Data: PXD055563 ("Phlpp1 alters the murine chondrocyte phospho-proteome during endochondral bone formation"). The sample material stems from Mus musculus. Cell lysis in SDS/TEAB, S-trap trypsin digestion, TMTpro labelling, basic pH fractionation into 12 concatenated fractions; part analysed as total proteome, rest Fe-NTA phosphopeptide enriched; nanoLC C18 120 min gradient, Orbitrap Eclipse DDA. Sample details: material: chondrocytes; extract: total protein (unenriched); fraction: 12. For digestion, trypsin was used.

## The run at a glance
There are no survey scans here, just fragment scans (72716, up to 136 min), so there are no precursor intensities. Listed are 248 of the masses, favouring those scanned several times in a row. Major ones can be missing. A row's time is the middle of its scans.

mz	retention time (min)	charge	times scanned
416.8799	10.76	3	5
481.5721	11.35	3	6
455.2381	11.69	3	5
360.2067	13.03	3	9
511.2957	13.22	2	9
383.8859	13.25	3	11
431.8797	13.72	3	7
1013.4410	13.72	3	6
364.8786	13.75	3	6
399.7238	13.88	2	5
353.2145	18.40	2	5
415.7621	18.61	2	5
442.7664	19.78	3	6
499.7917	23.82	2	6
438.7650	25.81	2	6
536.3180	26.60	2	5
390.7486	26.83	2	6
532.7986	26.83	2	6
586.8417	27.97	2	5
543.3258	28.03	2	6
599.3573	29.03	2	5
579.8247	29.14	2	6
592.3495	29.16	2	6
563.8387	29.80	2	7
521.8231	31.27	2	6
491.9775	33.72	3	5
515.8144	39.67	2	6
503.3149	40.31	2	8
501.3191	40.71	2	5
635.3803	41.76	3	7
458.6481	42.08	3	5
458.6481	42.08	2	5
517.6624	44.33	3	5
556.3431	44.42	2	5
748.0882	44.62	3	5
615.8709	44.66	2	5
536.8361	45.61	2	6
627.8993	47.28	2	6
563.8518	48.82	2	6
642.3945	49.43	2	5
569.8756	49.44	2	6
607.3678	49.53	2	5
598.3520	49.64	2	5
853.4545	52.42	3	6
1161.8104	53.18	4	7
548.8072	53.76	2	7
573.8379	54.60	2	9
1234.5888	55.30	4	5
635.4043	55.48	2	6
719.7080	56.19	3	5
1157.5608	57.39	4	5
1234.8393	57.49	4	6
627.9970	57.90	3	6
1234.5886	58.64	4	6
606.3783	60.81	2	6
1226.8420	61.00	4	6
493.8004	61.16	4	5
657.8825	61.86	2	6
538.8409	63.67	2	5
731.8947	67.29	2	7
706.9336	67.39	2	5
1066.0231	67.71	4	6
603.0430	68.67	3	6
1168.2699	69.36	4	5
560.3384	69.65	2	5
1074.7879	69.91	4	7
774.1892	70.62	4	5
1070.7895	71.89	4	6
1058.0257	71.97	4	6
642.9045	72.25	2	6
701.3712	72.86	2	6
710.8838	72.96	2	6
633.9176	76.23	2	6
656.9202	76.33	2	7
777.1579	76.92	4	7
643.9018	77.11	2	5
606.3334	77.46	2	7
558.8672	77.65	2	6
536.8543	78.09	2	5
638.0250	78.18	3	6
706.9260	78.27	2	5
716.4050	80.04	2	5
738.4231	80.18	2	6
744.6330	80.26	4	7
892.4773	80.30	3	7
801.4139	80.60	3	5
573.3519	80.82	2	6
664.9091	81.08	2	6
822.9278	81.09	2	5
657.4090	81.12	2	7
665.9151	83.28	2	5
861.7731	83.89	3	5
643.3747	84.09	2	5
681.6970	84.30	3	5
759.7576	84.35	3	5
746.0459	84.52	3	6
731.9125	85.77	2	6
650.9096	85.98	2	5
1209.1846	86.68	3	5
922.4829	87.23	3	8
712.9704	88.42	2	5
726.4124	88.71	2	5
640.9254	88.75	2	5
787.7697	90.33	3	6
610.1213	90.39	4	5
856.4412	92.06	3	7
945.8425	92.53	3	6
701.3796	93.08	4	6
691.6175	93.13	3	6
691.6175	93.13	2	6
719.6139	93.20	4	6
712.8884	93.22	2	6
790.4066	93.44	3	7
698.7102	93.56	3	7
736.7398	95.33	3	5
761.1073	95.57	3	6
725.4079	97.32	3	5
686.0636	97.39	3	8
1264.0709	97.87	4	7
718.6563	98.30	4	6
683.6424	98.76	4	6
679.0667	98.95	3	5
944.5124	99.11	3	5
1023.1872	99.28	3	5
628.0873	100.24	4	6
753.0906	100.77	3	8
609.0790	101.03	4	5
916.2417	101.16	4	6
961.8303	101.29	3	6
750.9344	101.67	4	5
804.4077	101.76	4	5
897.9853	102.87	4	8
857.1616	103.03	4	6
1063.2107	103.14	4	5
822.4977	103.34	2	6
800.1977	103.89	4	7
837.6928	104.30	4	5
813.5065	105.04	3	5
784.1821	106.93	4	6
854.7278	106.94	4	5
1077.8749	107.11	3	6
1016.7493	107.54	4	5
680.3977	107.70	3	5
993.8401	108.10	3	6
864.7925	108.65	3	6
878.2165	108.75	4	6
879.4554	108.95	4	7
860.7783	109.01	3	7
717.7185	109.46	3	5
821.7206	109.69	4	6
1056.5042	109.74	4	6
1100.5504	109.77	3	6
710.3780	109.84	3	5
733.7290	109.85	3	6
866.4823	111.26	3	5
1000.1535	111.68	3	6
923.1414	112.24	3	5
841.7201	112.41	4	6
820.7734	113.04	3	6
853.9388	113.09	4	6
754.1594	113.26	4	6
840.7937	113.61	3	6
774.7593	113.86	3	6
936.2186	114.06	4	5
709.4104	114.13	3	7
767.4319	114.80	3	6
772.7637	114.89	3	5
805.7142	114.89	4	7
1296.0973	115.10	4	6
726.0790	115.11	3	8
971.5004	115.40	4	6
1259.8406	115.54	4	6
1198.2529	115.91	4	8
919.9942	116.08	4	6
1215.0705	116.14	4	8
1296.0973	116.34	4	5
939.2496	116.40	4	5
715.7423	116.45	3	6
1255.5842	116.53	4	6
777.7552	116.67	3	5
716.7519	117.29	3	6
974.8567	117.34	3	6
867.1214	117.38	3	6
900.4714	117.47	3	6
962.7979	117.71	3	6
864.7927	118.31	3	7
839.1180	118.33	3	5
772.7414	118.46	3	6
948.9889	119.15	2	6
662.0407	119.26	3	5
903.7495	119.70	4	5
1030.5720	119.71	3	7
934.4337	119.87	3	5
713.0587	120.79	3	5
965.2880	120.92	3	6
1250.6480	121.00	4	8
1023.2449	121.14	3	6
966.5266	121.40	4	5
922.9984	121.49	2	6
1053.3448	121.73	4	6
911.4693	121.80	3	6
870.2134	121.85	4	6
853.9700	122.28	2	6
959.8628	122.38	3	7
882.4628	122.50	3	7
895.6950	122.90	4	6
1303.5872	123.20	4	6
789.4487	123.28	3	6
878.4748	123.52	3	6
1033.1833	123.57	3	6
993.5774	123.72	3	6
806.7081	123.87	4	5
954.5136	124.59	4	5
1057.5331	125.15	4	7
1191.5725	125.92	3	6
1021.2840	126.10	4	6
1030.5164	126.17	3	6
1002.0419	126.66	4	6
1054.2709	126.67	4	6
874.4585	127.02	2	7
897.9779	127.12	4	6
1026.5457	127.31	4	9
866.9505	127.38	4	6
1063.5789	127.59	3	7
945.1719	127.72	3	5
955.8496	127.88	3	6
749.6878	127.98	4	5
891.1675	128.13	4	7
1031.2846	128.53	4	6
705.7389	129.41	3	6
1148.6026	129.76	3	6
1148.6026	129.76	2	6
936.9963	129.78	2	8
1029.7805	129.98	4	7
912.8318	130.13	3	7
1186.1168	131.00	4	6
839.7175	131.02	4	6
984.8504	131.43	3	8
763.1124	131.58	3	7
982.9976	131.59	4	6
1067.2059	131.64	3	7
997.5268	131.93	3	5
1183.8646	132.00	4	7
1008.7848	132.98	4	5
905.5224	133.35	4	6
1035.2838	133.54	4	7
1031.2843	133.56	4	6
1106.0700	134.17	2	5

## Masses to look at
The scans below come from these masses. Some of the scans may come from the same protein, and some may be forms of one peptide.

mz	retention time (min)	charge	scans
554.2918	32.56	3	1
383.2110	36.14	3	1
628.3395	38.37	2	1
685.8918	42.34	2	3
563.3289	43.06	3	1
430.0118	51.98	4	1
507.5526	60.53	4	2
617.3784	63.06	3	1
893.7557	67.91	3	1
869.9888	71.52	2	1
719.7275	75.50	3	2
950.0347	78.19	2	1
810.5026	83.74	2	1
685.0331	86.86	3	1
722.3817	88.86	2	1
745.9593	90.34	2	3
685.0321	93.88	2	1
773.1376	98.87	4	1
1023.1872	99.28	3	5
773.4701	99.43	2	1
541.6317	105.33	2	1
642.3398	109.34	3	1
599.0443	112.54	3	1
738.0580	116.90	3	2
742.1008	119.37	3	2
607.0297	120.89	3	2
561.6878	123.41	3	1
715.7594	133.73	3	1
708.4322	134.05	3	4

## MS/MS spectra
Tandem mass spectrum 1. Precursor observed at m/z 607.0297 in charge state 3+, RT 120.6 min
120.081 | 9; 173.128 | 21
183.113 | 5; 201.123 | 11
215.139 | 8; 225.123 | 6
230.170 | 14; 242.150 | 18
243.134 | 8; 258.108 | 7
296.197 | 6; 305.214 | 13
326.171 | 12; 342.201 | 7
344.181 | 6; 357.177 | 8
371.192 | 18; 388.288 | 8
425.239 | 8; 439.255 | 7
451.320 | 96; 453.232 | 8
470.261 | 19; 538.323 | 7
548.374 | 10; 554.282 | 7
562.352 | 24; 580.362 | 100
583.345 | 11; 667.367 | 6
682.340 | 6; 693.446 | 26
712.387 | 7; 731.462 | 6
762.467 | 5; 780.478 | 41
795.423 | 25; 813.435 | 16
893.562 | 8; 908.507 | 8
Possible sequences:
  LQEVIETLLSLEK[+304.2071] (prob. 99%)
What each peak is: {"y1": 451.320, "y2": 580.362, "y3": 693.446, "y4": 780.478, "y5": 893.562, "b2": 242.150, "b3": 371.192, "b4": 470.261, "b5": 583.345, "b6": 712.387, "b7": 813.435, "y2-H2O": 562.352, "y4-H2O": 762.467, "b2-NH3": 225.123, "b4-NH3": 453.232, "b7-H2O": 795.423, "b8-H2O": 908.507, "int. LS-CO": 173.128, "int. LS-H2O": 183.113, "int. LS": 201.123, "int. TL": 215.139, "int. IE": 243.134, "int. QE": 258.108, "int. IET-H2O": 326.171, "int. EVI": 342.201, "int. IET": 344.181, "int. QEV": 357.177, "whole tag": 305.214}

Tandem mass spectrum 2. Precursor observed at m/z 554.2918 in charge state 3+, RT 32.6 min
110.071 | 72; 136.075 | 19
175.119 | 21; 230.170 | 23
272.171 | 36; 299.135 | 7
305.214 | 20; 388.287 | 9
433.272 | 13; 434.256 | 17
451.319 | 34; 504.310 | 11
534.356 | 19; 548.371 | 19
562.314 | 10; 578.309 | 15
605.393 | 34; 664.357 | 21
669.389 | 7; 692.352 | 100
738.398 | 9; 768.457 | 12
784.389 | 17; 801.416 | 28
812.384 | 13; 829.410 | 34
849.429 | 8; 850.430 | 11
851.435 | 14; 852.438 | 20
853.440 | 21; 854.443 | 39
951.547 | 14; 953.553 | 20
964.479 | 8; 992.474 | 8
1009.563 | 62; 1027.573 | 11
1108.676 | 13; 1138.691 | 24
Possible sequences:
  [+304.2071]-ESGNHYAM[+15.9949]K[+304.2071] (prob. 99%)
What each peak is: {"y1": 451.319, "y3": 669.389, "b1": 434.256, "b3": 578.309, "b4": 692.352, "b5": 829.410, "b6": 992.474, "y2-CH4SO": 534.356, "y3-CH4SO": 605.393, "y4-CH4SO": 768.457, "b5-NH3": 812.384, "a4": 664.357, "a5": 801.416, "a6": 964.479, "H immonium": 110.071, "Y immonium": 136.075, "whole tag": 305.214}

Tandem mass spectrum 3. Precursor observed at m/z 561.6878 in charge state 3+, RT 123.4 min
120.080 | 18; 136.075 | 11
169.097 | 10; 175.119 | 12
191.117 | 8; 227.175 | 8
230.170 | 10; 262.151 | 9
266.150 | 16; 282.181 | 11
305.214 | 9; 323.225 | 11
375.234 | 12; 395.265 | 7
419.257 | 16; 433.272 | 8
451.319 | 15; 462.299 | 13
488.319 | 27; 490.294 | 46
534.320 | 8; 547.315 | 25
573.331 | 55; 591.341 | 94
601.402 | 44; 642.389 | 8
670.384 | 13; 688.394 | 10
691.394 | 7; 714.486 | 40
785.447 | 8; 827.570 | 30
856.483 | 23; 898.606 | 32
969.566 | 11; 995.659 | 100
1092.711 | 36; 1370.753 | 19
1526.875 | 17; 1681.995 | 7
Possible sequences:
  [+304.2071]-GGATPPALLLLLSR (prob. 99%)
What each peak is: {"y1": 175.119, "y2": 262.151, "y3": 375.234, "y4": 488.319, "y5": 601.402, "y6": 714.486, "y7": 827.570, "y8": 898.606, "y9": 995.659, "y10": 1092.711, "b2": 419.257, "b3": 490.294, "b4": 591.341, "b5": 688.394, "b6": 785.447, "b7": 856.483, "b8": 969.566, "b4-H2O": 573.331, "b5-H2O": 670.384, "a3": 462.299, "int. PA": 169.097, "int. LL": 227.175, "int. PPA": 266.150, "int. PAL": 282.181, "int. PALL": 395.265, "whole tag": 305.214}

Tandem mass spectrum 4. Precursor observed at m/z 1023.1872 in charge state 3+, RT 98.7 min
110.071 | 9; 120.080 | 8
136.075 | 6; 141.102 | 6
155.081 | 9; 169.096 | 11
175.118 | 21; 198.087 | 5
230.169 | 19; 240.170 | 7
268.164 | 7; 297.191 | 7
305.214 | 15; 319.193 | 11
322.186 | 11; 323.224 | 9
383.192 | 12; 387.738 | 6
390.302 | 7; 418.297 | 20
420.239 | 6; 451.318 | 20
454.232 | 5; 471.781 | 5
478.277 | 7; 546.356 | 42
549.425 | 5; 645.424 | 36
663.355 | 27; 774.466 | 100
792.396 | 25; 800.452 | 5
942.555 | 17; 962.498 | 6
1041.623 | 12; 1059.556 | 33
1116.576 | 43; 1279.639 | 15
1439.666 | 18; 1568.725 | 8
Possible sequences:
  [+304.2071]-LQVEPAVDTSGVQC[+57.0215]YGPGIEGQGVFR (prob. 99%)
What each peak is: {"y1": 175.118, "y2": 322.186, "y4": 478.277, "y6": 663.355, "y7": 792.396, "y9": 962.498, "y10": 1059.556, "y11": 1116.576, "y12": 1279.639, "y13": 1439.666, "b1": 418.297, "b2": 546.356, "b3": 645.424, "b4": 774.466, "b6": 942.555, "b7": 1041.623, "a1": 390.302, "int. PA-CO": 141.102, "int. GP": 155.081, "int. PA": 169.096, "int. PAV": 268.164, "int. PAVD": 383.192, "int. QVEP": 454.232, "F immonium": 120.080, "Y immonium": 136.075, "whole tag": 305.214}

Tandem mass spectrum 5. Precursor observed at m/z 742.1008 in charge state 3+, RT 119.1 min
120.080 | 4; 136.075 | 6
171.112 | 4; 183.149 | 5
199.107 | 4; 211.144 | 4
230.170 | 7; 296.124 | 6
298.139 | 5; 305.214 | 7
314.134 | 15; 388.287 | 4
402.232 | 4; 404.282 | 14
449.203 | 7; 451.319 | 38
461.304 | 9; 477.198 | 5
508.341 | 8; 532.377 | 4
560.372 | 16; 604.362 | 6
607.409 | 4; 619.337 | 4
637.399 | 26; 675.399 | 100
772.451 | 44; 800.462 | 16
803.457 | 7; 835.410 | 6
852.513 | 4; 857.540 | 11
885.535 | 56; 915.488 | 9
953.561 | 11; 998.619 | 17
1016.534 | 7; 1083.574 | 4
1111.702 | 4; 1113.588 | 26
Possible sequences:
  [+304.2071]-VGVDPLIIPTDYWK[+304.2071] (prob. 99%)
What each peak is: {"y1": 451.319, "y2": 637.399, "y3": 800.462, "y4": 915.488, "y5": 1016.534, "y6": 1113.588, "b1": 404.282, "b2": 461.304, "b3": 560.372, "b4": 675.399, "b5": 772.451, "b6": 885.535, "b7": 998.619, "b8": 1111.702, "a3": 532.377, "a6": 857.540, "int. PT-CO": 171.112, "int. PL-CO": 183.149, "int. PT": 199.107, "int. PL": 211.144, "int. PTD-H2O": 296.124, "int. PTD": 314.134, "int. PTDY": 477.198, "Y immonium": 136.075, "whole tag": 305.214}

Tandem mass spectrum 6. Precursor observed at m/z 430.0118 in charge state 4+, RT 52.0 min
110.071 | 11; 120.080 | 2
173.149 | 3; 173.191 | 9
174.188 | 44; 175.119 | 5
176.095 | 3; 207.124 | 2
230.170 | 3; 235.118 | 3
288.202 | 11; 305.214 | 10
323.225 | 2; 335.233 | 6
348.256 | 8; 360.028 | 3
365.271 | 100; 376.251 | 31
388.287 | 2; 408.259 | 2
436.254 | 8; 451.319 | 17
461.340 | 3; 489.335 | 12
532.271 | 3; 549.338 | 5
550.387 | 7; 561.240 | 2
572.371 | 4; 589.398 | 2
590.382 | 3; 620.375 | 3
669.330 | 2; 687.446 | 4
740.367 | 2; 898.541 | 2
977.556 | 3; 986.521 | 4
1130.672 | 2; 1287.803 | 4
Possible sequences:
  [+304.2071]-ALTQTGGPHVK[+304.2071] (prob. 99%)
What each peak is: {"y1": 451.319, "y2": 550.387, "y3": 687.446, "y6": 898.541, "b1": 376.251, "b2": 489.335, "b3": 590.382, "b3-H2O": 572.371, "a1": 348.256, "a2": 461.340, "H immonium": 110.071, "whole tag": 305.214}

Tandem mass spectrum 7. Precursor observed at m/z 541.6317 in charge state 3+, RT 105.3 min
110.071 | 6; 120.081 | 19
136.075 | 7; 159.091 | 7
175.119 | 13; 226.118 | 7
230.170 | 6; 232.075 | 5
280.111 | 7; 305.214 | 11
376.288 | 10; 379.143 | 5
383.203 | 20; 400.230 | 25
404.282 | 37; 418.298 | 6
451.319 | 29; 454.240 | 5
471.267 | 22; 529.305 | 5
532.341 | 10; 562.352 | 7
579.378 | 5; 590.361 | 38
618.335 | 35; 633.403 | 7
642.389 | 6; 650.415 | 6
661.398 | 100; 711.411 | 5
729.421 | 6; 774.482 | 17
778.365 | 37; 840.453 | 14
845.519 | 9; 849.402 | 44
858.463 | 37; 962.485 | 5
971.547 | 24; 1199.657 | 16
Possible sequences:
  [+304.2071]-VWAIAC[+57.0215]FAPQR (prob. 99%)
What each peak is: {"y1": 175.119, "y3": 400.230, "y4": 471.267, "y5": 618.335, "y6": 778.365, "y7": 849.402, "y8": 962.485, "b1": 404.282, "b2": 590.361, "b3": 661.398, "b4": 774.482, "b5": 845.519, "y3-NH3": 383.203, "y4-NH3": 454.240, "a1": 376.288, "a3": 633.403, "int. PQ": 226.118, "int. AC[+57.0215]": 232.075, "int. AC[+57.0215]F": 379.143, "F immonium": 120.081, "W immonium": 159.091, "whole tag": 305.214}

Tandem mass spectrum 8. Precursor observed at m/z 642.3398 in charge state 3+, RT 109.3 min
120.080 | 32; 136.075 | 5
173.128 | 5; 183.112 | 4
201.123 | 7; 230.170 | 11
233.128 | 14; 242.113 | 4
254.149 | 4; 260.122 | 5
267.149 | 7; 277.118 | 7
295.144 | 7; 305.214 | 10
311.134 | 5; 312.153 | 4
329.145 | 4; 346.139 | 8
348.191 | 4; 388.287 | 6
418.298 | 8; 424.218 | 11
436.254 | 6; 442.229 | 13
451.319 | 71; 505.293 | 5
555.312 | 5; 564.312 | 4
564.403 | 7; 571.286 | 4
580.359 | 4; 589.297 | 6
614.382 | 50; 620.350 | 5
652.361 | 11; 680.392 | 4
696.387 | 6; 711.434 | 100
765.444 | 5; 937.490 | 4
Possible sequences:
  ISATSIFFESMPYK[+304.2071] (prob. 85%)
What each peak is: {"y1": 451.319, "y2": 614.382, "y3": 711.434, "b2": 201.123, "b2-H2O": 183.112, "b3-H2O": 254.149, "b5-H2O": 442.229, "b6-H2O": 555.312, "a2": 173.128, "int. SAT-H2O": 242.113, "int. SAT": 260.122, "int. FF-CO": 267.149, "int. FE": 277.118, "int. FF": 295.144, "int. SIF": 348.191, "F immonium": 120.080, "Y immonium": 136.075, "whole tag": 305.214}

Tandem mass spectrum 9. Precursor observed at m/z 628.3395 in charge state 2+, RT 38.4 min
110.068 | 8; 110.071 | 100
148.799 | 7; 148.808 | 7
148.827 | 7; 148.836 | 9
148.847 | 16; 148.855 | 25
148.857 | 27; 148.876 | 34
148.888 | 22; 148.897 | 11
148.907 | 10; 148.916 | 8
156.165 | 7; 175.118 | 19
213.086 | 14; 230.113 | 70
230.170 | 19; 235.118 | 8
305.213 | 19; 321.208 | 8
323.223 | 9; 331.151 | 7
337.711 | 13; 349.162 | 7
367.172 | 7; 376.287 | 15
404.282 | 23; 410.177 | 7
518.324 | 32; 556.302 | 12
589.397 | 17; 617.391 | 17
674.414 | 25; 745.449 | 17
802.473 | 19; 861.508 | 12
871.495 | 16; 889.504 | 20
Possible sequences:
  [+304.2071]-VNVGAGSHPN (prob. 99%)
What each peak is: {"y2": 230.113, "y3": 367.172, "b1": 404.282, "b2": 518.324, "b3": 617.391, "b4": 674.414, "b5": 745.449, "b6": 802.473, "b7": 889.504, "y2-NH3": 213.086, "y3-H2O": 349.162, "b7-H2O": 871.495, "a1": 376.287, "a3": 589.397, "a7": 861.508, "int. HP": 235.118, "H immonium": 110.071, "whole tag": 305.213}

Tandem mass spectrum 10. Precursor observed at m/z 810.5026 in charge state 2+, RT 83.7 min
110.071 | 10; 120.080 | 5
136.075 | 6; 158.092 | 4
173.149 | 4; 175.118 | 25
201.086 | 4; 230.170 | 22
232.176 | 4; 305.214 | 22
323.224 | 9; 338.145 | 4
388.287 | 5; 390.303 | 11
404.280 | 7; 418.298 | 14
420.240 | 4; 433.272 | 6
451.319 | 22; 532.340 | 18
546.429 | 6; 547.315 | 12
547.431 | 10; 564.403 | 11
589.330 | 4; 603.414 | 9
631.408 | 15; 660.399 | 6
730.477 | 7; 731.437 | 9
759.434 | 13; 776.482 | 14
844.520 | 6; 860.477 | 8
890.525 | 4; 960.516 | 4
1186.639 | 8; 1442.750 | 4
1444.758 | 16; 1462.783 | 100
Possible sequences:
  [+304.2071]-INVVNPDLK[+304.2071] (prob. 99%)
What each peak is: {"y1": 451.319, "y2": 564.403, "y4": 776.482, "y5": 890.525, "b1": 418.298, "b2": 532.340, "b3": 631.408, "b4": 730.477, "b5": 844.520, "a1": 390.303, "a3": 603.414, "whole tag": 305.214}
Looks chimeric with: [+304.2071]-QNLAEAVTLAER, 2+, precursor 809.96. Ions: y1 175.118, b2 547.315, y5 589.330, b3 660.399, b4 731.437, y7 759.434, b5 860.477, y11 1186.639

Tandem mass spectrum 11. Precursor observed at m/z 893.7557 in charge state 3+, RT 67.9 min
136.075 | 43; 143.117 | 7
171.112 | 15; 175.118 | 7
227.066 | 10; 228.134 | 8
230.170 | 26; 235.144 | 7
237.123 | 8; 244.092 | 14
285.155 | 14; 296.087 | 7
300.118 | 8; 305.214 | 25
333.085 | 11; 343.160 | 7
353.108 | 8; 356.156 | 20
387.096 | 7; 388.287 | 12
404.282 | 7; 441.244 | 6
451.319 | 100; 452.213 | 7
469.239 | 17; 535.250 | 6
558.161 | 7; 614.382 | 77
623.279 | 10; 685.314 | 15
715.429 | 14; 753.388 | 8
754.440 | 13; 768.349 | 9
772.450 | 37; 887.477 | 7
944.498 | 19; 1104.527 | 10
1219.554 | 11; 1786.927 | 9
Possible sequences:
  VANPSGNLTDTYVQDC[+57.0215]GDGTYK[+304.2071] (prob. 99%)
What each peak is: {"y1": 451.319, "y2": 614.382, "y3": 715.429, "y4": 772.450, "y5": 887.477, "y6": 944.498, "y7": 1104.527, "y8": 1219.554, "b2": 171.112, "b3": 285.155, "b5": 469.239, "b8": 753.388, "y4-H2O": 754.440, "b5-NH3": 452.213, "b7-NH3": 623.279, "a2": 143.117, "a5": 441.244, "int. NL": 228.134, "int. QD": 244.092, "int. DC[+57.0215]G": 333.085, "int. VQD": 343.160, "int. NPSG": 356.156, "Y immonium": 136.075, "whole tag": 305.214}

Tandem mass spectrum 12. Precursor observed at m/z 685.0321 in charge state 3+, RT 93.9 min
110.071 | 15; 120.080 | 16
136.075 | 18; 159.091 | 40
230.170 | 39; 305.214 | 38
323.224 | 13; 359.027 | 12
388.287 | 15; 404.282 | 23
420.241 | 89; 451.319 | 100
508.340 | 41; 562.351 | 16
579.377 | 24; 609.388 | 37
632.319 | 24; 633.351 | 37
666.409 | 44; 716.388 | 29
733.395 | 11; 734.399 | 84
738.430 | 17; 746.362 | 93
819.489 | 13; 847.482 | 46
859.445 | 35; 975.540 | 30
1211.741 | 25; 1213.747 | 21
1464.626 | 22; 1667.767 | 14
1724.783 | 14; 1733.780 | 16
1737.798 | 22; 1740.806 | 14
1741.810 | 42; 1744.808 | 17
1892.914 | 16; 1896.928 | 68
Possible sequences:
  [+304.2071]-DPN[+0.9840]NLLNDWSQK[+304.2071] (prob. 95%)
What each peak is: {"y1": 451.319, "y2": 579.377, "y3": 666.409, "b1": 420.241, "b3": 632.319, "b4": 746.362, "b5": 859.445, "y2-NH3": 562.351, "W immonium": 159.091, "whole tag": 305.214}

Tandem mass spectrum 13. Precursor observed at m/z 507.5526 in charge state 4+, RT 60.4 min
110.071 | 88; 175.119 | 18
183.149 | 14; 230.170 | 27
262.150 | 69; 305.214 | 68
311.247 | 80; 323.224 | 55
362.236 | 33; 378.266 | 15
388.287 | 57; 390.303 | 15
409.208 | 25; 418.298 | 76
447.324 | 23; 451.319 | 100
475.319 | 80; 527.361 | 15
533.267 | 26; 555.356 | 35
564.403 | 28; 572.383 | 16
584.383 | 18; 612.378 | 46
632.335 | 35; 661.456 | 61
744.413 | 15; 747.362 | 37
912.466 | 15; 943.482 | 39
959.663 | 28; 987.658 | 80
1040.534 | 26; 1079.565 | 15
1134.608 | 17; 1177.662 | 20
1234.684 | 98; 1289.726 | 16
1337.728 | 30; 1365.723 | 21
Possible sequences:
  [+304.2071]-LHK[+304.2071]PPVDVGVDSR (prob. 99%)
What each peak is: {"y1": 175.119, "y2": 262.150, "y5": 533.267, "y6": 632.335, "y7": 747.362, "y9": 943.482, "y10": 1040.534, "b1": 418.298, "b2": 555.356, "b3": 987.658, "a1": 390.303, "a2": 527.361, "a3": 959.663, "int. PPVD": 409.208, "H immonium": 110.071, "whole tag": 305.214}

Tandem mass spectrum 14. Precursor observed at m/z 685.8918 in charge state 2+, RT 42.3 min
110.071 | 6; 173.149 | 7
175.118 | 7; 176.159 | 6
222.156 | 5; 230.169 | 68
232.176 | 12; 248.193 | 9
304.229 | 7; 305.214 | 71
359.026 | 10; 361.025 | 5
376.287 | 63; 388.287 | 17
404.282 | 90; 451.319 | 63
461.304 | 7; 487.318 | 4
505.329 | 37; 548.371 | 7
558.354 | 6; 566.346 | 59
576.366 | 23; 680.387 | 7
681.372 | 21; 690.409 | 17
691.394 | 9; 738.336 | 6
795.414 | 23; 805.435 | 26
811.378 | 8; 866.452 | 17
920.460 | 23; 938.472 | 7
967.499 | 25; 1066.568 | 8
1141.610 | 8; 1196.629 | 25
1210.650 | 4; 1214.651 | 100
Possible sequences:
  [+304.2071]-VTANN[+0.9840]DK[+304.2071] (prob. 95%)
What each peak is: {"y1": 451.319, "y2": 566.346, "y3": 681.372, "y4": 795.414, "y5": 866.452, "y6": 967.499, "b1": 404.282, "b2": 505.329, "b3": 576.366, "b4": 690.409, "b5": 805.435, "b6": 920.460, "b2-H2O": 487.318, "b3-H2O": 558.354, "a1": 376.287, "a3": 548.371, "whole tag": 305.214}

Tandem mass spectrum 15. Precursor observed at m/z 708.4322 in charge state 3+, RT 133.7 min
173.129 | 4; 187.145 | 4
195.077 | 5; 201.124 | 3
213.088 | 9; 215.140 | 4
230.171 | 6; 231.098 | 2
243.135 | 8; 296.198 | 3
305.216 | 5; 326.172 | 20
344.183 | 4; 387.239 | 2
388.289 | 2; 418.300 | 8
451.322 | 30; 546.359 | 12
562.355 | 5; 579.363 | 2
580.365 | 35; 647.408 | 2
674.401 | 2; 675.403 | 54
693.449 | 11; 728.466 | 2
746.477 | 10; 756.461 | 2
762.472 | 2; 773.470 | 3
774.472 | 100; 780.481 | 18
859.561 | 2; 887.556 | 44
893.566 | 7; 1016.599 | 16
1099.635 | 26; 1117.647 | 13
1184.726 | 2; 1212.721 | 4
Compared with scan 1, this peptide measures about 304.21 Da heavier. The peaks in common include scan 1's y1, y2, y3, y4 and y5. Shifted by that mass: scan 1's b2 to 546.359, b3 to 675.403, b4 to 774.472, b5 to 887.556, b6 to 1016.599.
Possible sequences:
  [+304.2071]-LQEVIETLLSLEK[+304.2071] (prob. 99%)
What each peak is: {"y1": 451.322, "y2": 580.365, "y3": 693.449, "y4": 780.481, "y5": 893.566, "b1": 418.300, "b2": 546.359, "b3": 675.403, "b4": 774.472, "b5": 887.556, "b6": 1016.599, "b7": 1117.647, "y2-H2O": 562.355, "y4-H2O": 762.472, "b4-H2O": 756.461, "b7-H2O": 1099.635, "b8-H2O": 1212.721, "a3": 647.408, "a4": 746.477, "a5": 859.561, "int. LS-CO": 173.129, "int. TL-CO": 187.145, "int. LS": 201.124, "int. ET-H2O": 213.088, "int. TL": 215.140, "int. ET": 231.098, "int. IE": 243.135, "int. IET-H2O": 326.172, "int. IET": 344.183, "whole tag": 305.216}

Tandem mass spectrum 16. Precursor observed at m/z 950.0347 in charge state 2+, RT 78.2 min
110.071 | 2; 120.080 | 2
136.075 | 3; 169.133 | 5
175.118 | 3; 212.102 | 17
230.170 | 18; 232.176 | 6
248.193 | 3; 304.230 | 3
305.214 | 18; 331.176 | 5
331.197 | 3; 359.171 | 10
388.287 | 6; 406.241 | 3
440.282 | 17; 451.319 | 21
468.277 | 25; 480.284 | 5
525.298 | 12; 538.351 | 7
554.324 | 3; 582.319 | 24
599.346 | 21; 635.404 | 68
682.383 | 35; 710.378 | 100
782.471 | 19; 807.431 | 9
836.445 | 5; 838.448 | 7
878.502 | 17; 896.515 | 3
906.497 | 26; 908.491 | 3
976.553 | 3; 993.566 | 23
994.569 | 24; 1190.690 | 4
Possible sequences:
  [+304.2071]-YGGQPVPNFPSK[+304.2071] (prob. 99%)
What each peak is: {"y1": 451.319, "y2": 538.351, "y3": 635.404, "y4": 782.471, "y5": 896.515, "y6": 993.566, "b1": 468.277, "b2": 525.298, "b3": 582.319, "b4": 710.378, "b5": 807.431, "b6": 906.497, "y5-H2O": 878.502, "a1": 440.282, "a3": 554.324, "a4": 682.383, "int. PN": 212.102, "int. PNF": 359.171, "F immonium": 120.080, "Y immonium": 136.075, "whole tag": 305.214, "y6 iso1": 994.569}

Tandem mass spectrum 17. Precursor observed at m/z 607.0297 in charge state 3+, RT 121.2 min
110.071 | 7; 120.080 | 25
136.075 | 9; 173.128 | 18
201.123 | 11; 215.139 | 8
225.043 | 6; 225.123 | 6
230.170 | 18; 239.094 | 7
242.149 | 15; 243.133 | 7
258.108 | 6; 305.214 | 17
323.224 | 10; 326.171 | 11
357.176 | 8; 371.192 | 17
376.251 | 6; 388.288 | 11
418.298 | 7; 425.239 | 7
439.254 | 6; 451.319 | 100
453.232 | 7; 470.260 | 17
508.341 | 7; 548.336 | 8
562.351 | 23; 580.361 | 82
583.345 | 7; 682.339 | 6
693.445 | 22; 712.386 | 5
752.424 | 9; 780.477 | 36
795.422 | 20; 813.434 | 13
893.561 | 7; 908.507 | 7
The same precursor as scan 1. The peaks in common include scan 1's b5, b6, b7, y1, y2, y3, y4 and y5.
Possible sequences:
  LQEVIETLLSLEK[+304.2071] (prob. 99%)
What each peak is: {"y1": 451.319, "y2": 580.361, "y3": 693.445, "y4": 780.477, "y5": 893.561, "b2": 242.149, "b3": 371.192, "b4": 470.260, "b5": 583.345, "b6": 712.386, "b7": 813.434, "y2-H2O": 562.351, "b2-NH3": 225.123, "b4-NH3": 453.232, "b7-H2O": 795.422, "b8-H2O": 908.507, "int. LS-CO": 173.128, "int. LS": 201.123, "int. TL": 215.139, "int. IE": 243.133, "int. QE": 258.108, "int. QEV": 357.176, "whole tag": 305.214}

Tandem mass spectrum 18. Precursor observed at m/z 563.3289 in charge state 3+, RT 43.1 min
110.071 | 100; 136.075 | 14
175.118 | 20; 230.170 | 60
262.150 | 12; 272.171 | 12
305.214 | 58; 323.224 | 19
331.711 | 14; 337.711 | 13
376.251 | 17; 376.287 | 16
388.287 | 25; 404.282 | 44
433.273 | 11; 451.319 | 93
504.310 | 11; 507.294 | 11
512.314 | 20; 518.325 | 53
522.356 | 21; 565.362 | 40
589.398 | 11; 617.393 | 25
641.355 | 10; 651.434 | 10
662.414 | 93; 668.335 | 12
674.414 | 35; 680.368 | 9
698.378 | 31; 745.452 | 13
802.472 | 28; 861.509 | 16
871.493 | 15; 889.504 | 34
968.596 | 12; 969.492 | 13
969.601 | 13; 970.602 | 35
Relative to scan 9, the neutral mass is about 432.30 Da heavier. Recurring here: that scan's b1, b2, b3, b4, b5, b6 and b7. Moved by the same mass: scan 9's y2 to 662.414 (y3 here).
Possible sequences:
  [+304.2071]-VNVGAGSHPNK[+304.2071] (prob. 99%)
What each peak is: {"y1": 451.319, "y2": 565.362, "y3": 662.414, "y3++": 331.711, "b1": 404.282, "b2": 518.325, "b3": 617.393, "b4": 674.414, "b5": 745.452, "b6": 802.472, "b7": 889.504, "b7-H2O": 871.493, "a1": 376.287, "a3": 589.398, "a7": 861.509, "H immonium": 110.071, "whole tag": 305.214}

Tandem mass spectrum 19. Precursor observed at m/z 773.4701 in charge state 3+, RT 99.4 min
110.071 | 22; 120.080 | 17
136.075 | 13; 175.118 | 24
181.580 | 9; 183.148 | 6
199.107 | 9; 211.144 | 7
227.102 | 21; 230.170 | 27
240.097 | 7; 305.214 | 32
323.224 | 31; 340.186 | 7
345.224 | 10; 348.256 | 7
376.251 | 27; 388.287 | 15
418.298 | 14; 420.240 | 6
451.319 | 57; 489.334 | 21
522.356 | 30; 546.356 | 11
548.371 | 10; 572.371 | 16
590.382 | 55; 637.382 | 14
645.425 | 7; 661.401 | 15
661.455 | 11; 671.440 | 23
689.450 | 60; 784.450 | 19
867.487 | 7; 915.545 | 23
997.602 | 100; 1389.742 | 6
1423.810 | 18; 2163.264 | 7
Possible sequences:
  [+304.2071]-ASK[+304.2071]PTLDPIITVEGLR (prob. 90%)
What each peak is: {"y1": 175.118, "y3": 345.224, "y9": 997.602, "y13": 1423.810, "b1": 376.251, "b7++": 661.401, "a1": 348.256, "whole tag": 305.214}

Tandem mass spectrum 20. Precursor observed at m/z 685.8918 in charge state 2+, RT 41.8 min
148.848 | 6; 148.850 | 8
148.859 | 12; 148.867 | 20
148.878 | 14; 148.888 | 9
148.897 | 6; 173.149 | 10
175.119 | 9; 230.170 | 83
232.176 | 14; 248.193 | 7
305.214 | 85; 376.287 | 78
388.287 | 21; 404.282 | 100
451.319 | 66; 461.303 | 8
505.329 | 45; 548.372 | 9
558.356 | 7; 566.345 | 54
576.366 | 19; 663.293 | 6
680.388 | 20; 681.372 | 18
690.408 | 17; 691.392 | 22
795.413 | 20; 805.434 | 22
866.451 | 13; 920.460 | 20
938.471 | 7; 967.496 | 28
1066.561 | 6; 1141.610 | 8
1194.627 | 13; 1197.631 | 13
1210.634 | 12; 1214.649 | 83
The same precursor as scan 14. The peaks in common include that scan's b5, b6, y1, y2, y3, y4, y5 and y6.
Possible sequences:
  [+304.2071]-VTANN[+0.9840]DK[+304.2071] (prob. 85%)
  [+304.2071]-VTAN[+0.9840]NDK[+304.2071] (prob. 15%)
The fragments leave the site open.
What each peak is (top candidate): {"y1": 451.319, "y2": 566.345, "y3": 681.372, "y4": 795.413, "y5": 866.451, "y6": 967.496, "b1": 404.282, "b2": 505.329, "b3": 576.366, "b4": 690.408, "b5": 805.434, "b6": 920.460, "b3-H2O": 558.356, "a1": 376.287, "a3": 548.372, "whole tag": 305.214}

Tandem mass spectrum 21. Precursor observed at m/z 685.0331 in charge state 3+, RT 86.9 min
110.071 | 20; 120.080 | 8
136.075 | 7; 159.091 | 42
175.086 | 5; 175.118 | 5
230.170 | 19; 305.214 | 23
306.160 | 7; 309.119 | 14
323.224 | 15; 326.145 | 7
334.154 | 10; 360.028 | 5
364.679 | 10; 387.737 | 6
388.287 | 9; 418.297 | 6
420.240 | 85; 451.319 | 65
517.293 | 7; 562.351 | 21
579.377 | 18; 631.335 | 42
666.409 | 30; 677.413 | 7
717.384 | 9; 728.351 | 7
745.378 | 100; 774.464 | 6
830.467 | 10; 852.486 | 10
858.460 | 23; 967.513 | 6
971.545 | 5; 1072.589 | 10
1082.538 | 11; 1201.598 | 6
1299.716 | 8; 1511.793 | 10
Same precursor as scan 12, but 7 min earlier. A modification may sit on another residue here, which would move the fragments between the two sites. Recurring here: scan 12's b1, y1, y2 and y3.
Possible sequences:
  [+304.2071]-DPNNLLN[+0.9840]DWSQK[+304.2071] (prob. 99%)
What each peak is: {"y1": 451.319, "y2": 579.377, "y3": 666.409, "y4": 852.486, "y5": 967.513, "y6": 1082.538, "b1": 420.240, "b2": 517.293, "b3": 631.335, "b4": 745.378, "b5": 858.460, "b6": 971.545, "b8": 1201.598, "y2-NH3": 562.351, "b4-NH3": 728.351, "a4": 717.384, "a5": 830.467, "int. PNN": 326.145, "W immonium": 159.091, "whole tag": 305.214}

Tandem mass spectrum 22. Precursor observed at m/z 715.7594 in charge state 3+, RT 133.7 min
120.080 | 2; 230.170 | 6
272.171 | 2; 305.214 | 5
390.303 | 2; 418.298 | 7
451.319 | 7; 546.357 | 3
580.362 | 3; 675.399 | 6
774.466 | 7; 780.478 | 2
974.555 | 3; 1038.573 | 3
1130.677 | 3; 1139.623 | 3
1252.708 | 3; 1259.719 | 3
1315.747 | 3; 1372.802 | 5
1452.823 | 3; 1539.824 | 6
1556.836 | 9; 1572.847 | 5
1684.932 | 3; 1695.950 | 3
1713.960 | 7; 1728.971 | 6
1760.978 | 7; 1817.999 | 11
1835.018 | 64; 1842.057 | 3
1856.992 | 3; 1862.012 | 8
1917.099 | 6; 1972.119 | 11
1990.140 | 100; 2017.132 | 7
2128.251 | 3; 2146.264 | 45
Possible sequences:
  [+304.2071]-LQEVIETLLSLEK[+304.2071] plus a sodium ion in place of a proton (+21.982 Da), site not determined (prob. 40%)
What each peak is: {"y1": 451.319, "y2": 580.362, "y4": 780.478, "b1": 418.298, "b2": 546.357, "b3": 675.399, "b4": 774.466, "b6": 1038.573, "b7": 1139.623, "b8": 1252.708, "b10": 1452.823, "a1": 390.303, "whole tag": 305.214}

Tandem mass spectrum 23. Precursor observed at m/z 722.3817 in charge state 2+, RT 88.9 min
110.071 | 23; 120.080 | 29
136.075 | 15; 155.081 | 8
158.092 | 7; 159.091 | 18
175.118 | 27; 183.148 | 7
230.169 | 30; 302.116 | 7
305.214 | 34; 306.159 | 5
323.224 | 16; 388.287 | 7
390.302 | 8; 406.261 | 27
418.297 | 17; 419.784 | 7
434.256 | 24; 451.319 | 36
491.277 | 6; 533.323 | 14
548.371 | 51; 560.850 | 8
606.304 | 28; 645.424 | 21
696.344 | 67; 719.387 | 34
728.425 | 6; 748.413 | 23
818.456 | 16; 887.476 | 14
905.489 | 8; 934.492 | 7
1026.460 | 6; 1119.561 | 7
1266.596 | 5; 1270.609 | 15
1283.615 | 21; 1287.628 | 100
Possible sequences:
  [+304.2071]-LASGDWFTSR (prob. 90%)
What each peak is: {"y1": 175.118, "y5": 696.344, "y9": 1026.460, "b1": 418.297, "b5": 748.413, "b6": 934.492, "y1-NH3": 158.092, "a1": 390.302, "a3": 548.371, "F immonium": 120.080, "W immonium": 159.091, "whole tag": 305.214}

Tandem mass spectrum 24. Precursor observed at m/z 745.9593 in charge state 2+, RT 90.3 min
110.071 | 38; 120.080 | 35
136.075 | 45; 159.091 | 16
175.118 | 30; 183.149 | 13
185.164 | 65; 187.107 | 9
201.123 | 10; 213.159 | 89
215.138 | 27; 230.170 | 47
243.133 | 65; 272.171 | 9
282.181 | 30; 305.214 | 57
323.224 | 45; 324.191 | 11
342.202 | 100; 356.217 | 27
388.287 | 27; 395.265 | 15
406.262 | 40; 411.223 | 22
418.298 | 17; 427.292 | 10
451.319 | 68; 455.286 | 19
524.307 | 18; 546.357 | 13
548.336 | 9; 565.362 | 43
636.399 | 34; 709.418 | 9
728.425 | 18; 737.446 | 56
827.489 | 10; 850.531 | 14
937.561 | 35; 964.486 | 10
Possible sequences:
  VLELVSITANK[+304.2071] (prob. 99%)
What each peak is: {"y1": 451.319, "y2": 565.362, "y3": 636.399, "y4": 737.446, "y5": 850.531, "y6": 937.561, "b2": 213.159, "b3": 342.202, "b4": 455.286, "y2-NH3": 548.336, "b3-H2O": 324.191, "a2": 185.164, "a4": 427.292, "int. VS": 187.107, "int. SI": 201.123, "int. IT": 215.138, "int. LE": 243.133, "int. LEL": 356.217, "whole tag": 305.214}

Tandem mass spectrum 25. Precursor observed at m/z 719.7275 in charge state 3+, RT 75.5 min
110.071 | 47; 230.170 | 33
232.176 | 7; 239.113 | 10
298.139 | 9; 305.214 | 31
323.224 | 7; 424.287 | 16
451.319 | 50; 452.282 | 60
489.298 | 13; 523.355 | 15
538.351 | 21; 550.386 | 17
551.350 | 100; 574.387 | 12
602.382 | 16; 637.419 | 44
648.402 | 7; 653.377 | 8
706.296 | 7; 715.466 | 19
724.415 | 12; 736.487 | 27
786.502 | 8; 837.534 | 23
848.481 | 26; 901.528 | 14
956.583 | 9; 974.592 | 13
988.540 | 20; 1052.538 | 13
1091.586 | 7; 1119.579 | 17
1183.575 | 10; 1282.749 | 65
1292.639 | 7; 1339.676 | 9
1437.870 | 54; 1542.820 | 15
Possible sequences:
  [+304.2071]-FVPAEM[+15.9949]GMHTVSVK[+304.2071] (prob. 95%)
What each peak is: {"y1": 451.319, "y2": 550.386, "y3": 637.419, "y4": 736.487, "y5": 837.534, "y6": 974.592, "b1": 452.282, "b2": 551.350, "b3": 648.402, "b5": 848.481, "b7": 1052.538, "b8": 1183.575, "y6-H2O": 956.583, "y12-CH4SO": 1542.820, "b7-CH4SO": 988.540, "b8-CH4SO": 1119.579, "a1": 424.287, "a2": 523.355, "int. HT": 239.113, "int. PAE": 298.139, "H immonium": 110.071, "whole tag": 305.214}

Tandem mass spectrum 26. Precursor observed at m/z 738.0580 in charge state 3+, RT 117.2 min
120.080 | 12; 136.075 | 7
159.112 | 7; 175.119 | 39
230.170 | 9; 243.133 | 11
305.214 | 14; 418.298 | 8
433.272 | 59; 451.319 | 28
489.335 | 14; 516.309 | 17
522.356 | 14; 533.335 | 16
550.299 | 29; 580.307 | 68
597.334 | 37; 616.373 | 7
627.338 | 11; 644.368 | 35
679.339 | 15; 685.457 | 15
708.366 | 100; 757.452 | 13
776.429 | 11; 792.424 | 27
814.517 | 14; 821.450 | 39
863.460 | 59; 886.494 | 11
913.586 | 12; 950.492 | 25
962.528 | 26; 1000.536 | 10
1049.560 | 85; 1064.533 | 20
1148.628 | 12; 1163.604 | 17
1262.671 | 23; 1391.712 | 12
Possible sequences:
  [+304.2071]-QM[+15.9949]QLENVSVALEFLDR (prob. 99%)
What each peak is: {"y1": 175.119, "y4": 550.299, "y5": 679.339, "y6": 792.424, "y7": 863.460, "y8": 962.528, "y9": 1049.560, "y10": 1148.628, "y11": 1262.671, "y12": 1391.712, "b1": 433.272, "b2": 580.307, "b3": 708.366, "b4": 821.450, "b5": 950.492, "b6": 1064.533, "b7": 1163.604, "b2-CH4SO": 516.309, "b3-CH4SO": 644.368, "b4-CH4SO": 757.452, "b5-CH4SO": 886.494, "b6-CH4SO": 1000.536, "int. LE": 243.133, "F immonium": 120.080, "whole tag": 305.214}

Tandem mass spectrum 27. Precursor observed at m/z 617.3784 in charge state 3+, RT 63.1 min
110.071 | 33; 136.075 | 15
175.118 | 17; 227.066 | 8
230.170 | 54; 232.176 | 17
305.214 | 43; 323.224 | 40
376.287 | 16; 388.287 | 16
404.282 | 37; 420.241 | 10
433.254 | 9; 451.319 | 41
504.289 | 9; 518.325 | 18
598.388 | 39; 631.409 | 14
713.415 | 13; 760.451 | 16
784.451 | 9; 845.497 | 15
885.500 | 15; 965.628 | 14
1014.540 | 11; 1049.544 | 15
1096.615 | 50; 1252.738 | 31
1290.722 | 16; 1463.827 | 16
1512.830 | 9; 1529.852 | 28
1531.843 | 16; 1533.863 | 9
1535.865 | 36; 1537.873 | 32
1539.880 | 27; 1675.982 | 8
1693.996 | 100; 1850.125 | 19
Possible sequences:
  [+304.2071]-VK[+304.2071]ETADFK[+304.2071] (prob. 99%)
What each peak is: {"y1": 451.319, "y2": 598.388, "y3": 713.415, "y4": 784.451, "y5": 885.500, "y6": 1014.540, "b1": 404.282, "b3": 965.628, "b6": 1252.738, "a1": 376.287, "p": 1850.125, "whole tag": 305.214}

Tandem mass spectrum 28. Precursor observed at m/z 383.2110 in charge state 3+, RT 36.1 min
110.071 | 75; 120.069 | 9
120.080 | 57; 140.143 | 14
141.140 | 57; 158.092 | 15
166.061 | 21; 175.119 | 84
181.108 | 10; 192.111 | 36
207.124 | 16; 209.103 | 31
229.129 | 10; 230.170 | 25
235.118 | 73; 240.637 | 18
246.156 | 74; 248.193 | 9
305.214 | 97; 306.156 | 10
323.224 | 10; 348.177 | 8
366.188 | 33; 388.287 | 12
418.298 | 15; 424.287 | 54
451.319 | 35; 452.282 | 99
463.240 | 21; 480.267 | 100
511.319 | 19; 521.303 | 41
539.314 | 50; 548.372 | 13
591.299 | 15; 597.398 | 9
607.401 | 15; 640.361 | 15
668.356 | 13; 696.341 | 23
Possible sequences:
  [+304.2071]-FSEPHAR (prob. 99%)
What each peak is: {"y1": 175.119, "y2": 246.156, "y3++": 192.111, "y4": 480.267, "y4++": 240.637, "y6": 696.341, "b1": 452.282, "b2": 539.314, "b3": 668.356, "y1-NH3": 158.092, "y2-NH3": 229.129, "y3-NH3": 366.188, "y4-NH3": 463.240, "y5-H2O": 591.299, "b2-H2O": 521.303, "a1": 424.287, "a2": 511.319, "a3": 640.361, "int. HA-CO": 181.108, "int. PH-CO": 207.124, "int. HA": 209.103, "int. PH": 235.118, "int. PHA": 306.156, "H immonium": 110.071, "F immonium": 120.080, "whole tag": 305.214}

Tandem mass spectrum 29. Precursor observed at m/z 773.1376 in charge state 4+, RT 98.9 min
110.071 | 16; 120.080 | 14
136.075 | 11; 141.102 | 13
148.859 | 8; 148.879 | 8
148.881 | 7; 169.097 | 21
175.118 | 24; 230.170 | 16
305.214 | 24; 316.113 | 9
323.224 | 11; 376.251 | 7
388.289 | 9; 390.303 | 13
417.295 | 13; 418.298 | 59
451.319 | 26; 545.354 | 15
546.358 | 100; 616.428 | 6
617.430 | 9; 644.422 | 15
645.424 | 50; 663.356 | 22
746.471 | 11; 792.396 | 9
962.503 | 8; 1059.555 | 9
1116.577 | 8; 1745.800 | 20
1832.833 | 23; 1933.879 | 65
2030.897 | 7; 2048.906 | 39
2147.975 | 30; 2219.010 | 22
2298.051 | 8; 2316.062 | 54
Possible sequences: no reliable match

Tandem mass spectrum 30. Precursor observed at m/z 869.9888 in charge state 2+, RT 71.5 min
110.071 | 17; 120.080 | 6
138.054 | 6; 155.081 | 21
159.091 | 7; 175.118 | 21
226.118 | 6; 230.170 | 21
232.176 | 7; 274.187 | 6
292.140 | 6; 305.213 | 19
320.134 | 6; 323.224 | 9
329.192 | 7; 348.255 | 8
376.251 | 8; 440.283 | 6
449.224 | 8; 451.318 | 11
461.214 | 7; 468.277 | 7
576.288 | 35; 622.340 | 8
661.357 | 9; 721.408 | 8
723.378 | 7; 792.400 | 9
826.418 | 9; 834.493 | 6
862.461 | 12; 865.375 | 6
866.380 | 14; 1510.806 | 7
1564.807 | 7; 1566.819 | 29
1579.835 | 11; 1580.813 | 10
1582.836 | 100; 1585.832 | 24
Possible sequences:
  [+304.2071]-AGNNMLLVGVHGPR (prob. 99%)
What each peak is: {"y1": 175.118, "y3": 329.192, "y6": 622.340, "y7": 721.408, "y8": 834.493, "b1": 376.251, "b4": 661.357, "b5": 792.400, "y4-NH3": 449.224, "a1": 348.255, "int. HGP": 292.140, "H immonium": 110.071, "whole tag": 305.213}

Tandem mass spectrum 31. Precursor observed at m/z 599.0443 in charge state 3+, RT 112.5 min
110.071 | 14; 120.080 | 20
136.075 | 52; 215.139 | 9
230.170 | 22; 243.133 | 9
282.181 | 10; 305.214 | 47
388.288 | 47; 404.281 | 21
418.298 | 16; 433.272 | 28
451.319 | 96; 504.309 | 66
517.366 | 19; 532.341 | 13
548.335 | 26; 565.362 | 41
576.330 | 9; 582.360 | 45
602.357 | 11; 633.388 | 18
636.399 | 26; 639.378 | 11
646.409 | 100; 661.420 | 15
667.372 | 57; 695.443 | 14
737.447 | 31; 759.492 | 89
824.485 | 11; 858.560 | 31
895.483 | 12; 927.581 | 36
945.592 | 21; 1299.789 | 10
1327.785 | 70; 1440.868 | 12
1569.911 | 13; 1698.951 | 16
Against scan 24, the neutral mass is about 304.21 Da heavier. The peaks in common include that scan's y1, y2, y3 and y4. Moved by the same mass: scan 24's b2 to 517.366, b3 to 646.409, b4 to 759.492.
Possible sequences:
  [+304.2071]-VLELVSITANK[+304.2071] (prob. 99%)
What each peak is: {"y1": 451.319, "y2": 565.362, "y3": 636.399, "y4": 737.447, "b1": 404.281, "b2": 517.366, "b3": 646.409, "b4": 759.492, "b5": 858.560, "b6": 945.592, "y2-NH3": 548.335, "b6-H2O": 927.581, "b10-NH3": 1327.785, "int. IT": 215.139, "int. LE": 243.133, "whole tag": 305.214}

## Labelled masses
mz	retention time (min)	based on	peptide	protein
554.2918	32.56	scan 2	[+304.2071]-ESGNHYAM[+15.9949]K[+304.2071]	Prkaca
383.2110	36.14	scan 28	[+304.2071]-FSEPHAR	Prkaca (or a close relative)
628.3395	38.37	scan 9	[+304.2071]-VNVGAGSHPN	Flna
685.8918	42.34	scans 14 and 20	[+304.2071]-VTANN[+0.9840]DK[+304.2071]	Flna
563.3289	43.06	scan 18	[+304.2071]-VNVGAGSHPNK[+304.2071]	Flna
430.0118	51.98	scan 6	[+304.2071]-ALTQTGGPHVK[+304.2071]	Flna
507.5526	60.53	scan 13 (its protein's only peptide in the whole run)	[+304.2071]-LHK[+304.2071]PPVDVGVDSR	Slc16a3 (rests on one peptide)
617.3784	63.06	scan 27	[+304.2071]-VK[+304.2071]ETADFK[+304.2071]	Flna
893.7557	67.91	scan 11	VANPSGNLTDTYVQDC[+57.0215]GDGTYK[+304.2071]	Flna
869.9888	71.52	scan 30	[+304.2071]-AGNNMLLVGVHGPR	Flna
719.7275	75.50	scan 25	[+304.2071]-FVPAEM[+15.9949]GMHTVSVK[+304.2071]	Flna
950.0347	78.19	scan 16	[+304.2071]-YGGQPVPNFPSK[+304.2071]	Flna
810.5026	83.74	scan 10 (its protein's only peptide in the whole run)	[+304.2071]-INVVNPDLK[+304.2071]	Hspbap1 (rests on one peptide)
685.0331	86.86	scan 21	[+304.2071]-DPNNLLN[+0.9840]DWSQK[+304.2071]	Psmd12
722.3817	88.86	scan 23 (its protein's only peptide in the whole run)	[+304.2071]-LASGDWFTSR	Ppp2r1b (rests on one peptide)
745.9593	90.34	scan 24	VLELVSITANK[+304.2071]	Shmt2
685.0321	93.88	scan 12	[+304.2071]-DPN[+0.9840]NLLNDWSQK[+304.2071]	Psmd12
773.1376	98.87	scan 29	unlabelled	-
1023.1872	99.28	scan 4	[+304.2071]-LQVEPAVDTSGVQC[+57.0215]YGPGIEGQGVFR	Flna
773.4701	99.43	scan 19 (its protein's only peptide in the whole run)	[+304.2071]-ASK[+304.2071]PTLDPIITVEGLR	Kat14 (rests on one peptide)
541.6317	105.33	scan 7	[+304.2071]-VWAIAC[+57.0215]FAPQR	Ago2
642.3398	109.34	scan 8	ISATSIFFESMPYK[+304.2071]	Shmt2 (or a close relative)
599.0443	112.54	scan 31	[+304.2071]-VLELVSITANK[+304.2071]	Shmt2
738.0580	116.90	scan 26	[+304.2071]-QM[+15.9949]QLENVSVALEFLDR	Flna
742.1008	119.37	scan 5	[+304.2071]-VGVDPLIIPTDYWK[+304.2071]	Xpnpep1
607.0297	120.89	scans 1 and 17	LQEVIETLLSLEK[+304.2071]	Psmd12
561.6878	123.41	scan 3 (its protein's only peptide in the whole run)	[+304.2071]-GGATPPALLLLLSR	Vps51 (rests on one peptide)
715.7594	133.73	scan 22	[+304.2071]-LQEVIETLLSLEK[+304.2071], carrying a sodium ion in place of a proton (+21.982 Da) at an undetermined site (only a guess)	Psmd12, if the peptide is right
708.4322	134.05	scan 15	[+304.2071]-LQEVIETLLSLEK[+304.2071]	Psmd12

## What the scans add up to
- Scans 1, 12, 15, 17 and 21: 2 peptides of 26S proteasome non-ATPase regulatory subunit 12 (Psmd12, Q9D8W5). These scans cover residues 40-52 and 420-431 of its 456 residues. Scan 22 may belong here too.
- Scans 2 and 28: 2 peptides of cAMP-dependent protein kinase catalytic subunit alpha (Prkaca, P05132). These scans cover residues 65-73 and 139-145 of its 351 residues. 1 of the peptides could also come from a close relative.
- Scans 4, 6, 9, 11, 14, 16, 18, 20, 25, 26, 27 and 30: 11 peptides of Filamin-A (Flna, Q8BTM8). These scans cover residues 101-116, 332-338, 497-504, 761-771, 1235-1272, 1284-1294, 1297-1318, 2202-2215 and 2585-2598 of its 2647 residues.
- Scans 8, 24 and 31: 2 peptides of Serine hydroxymethyltransferase, mitochondrial (Shmt2, Q9CZN7). These scans cover residues 183-196 and 399-409 of its 504 residues. 1 of the peptides could also come from a close relative.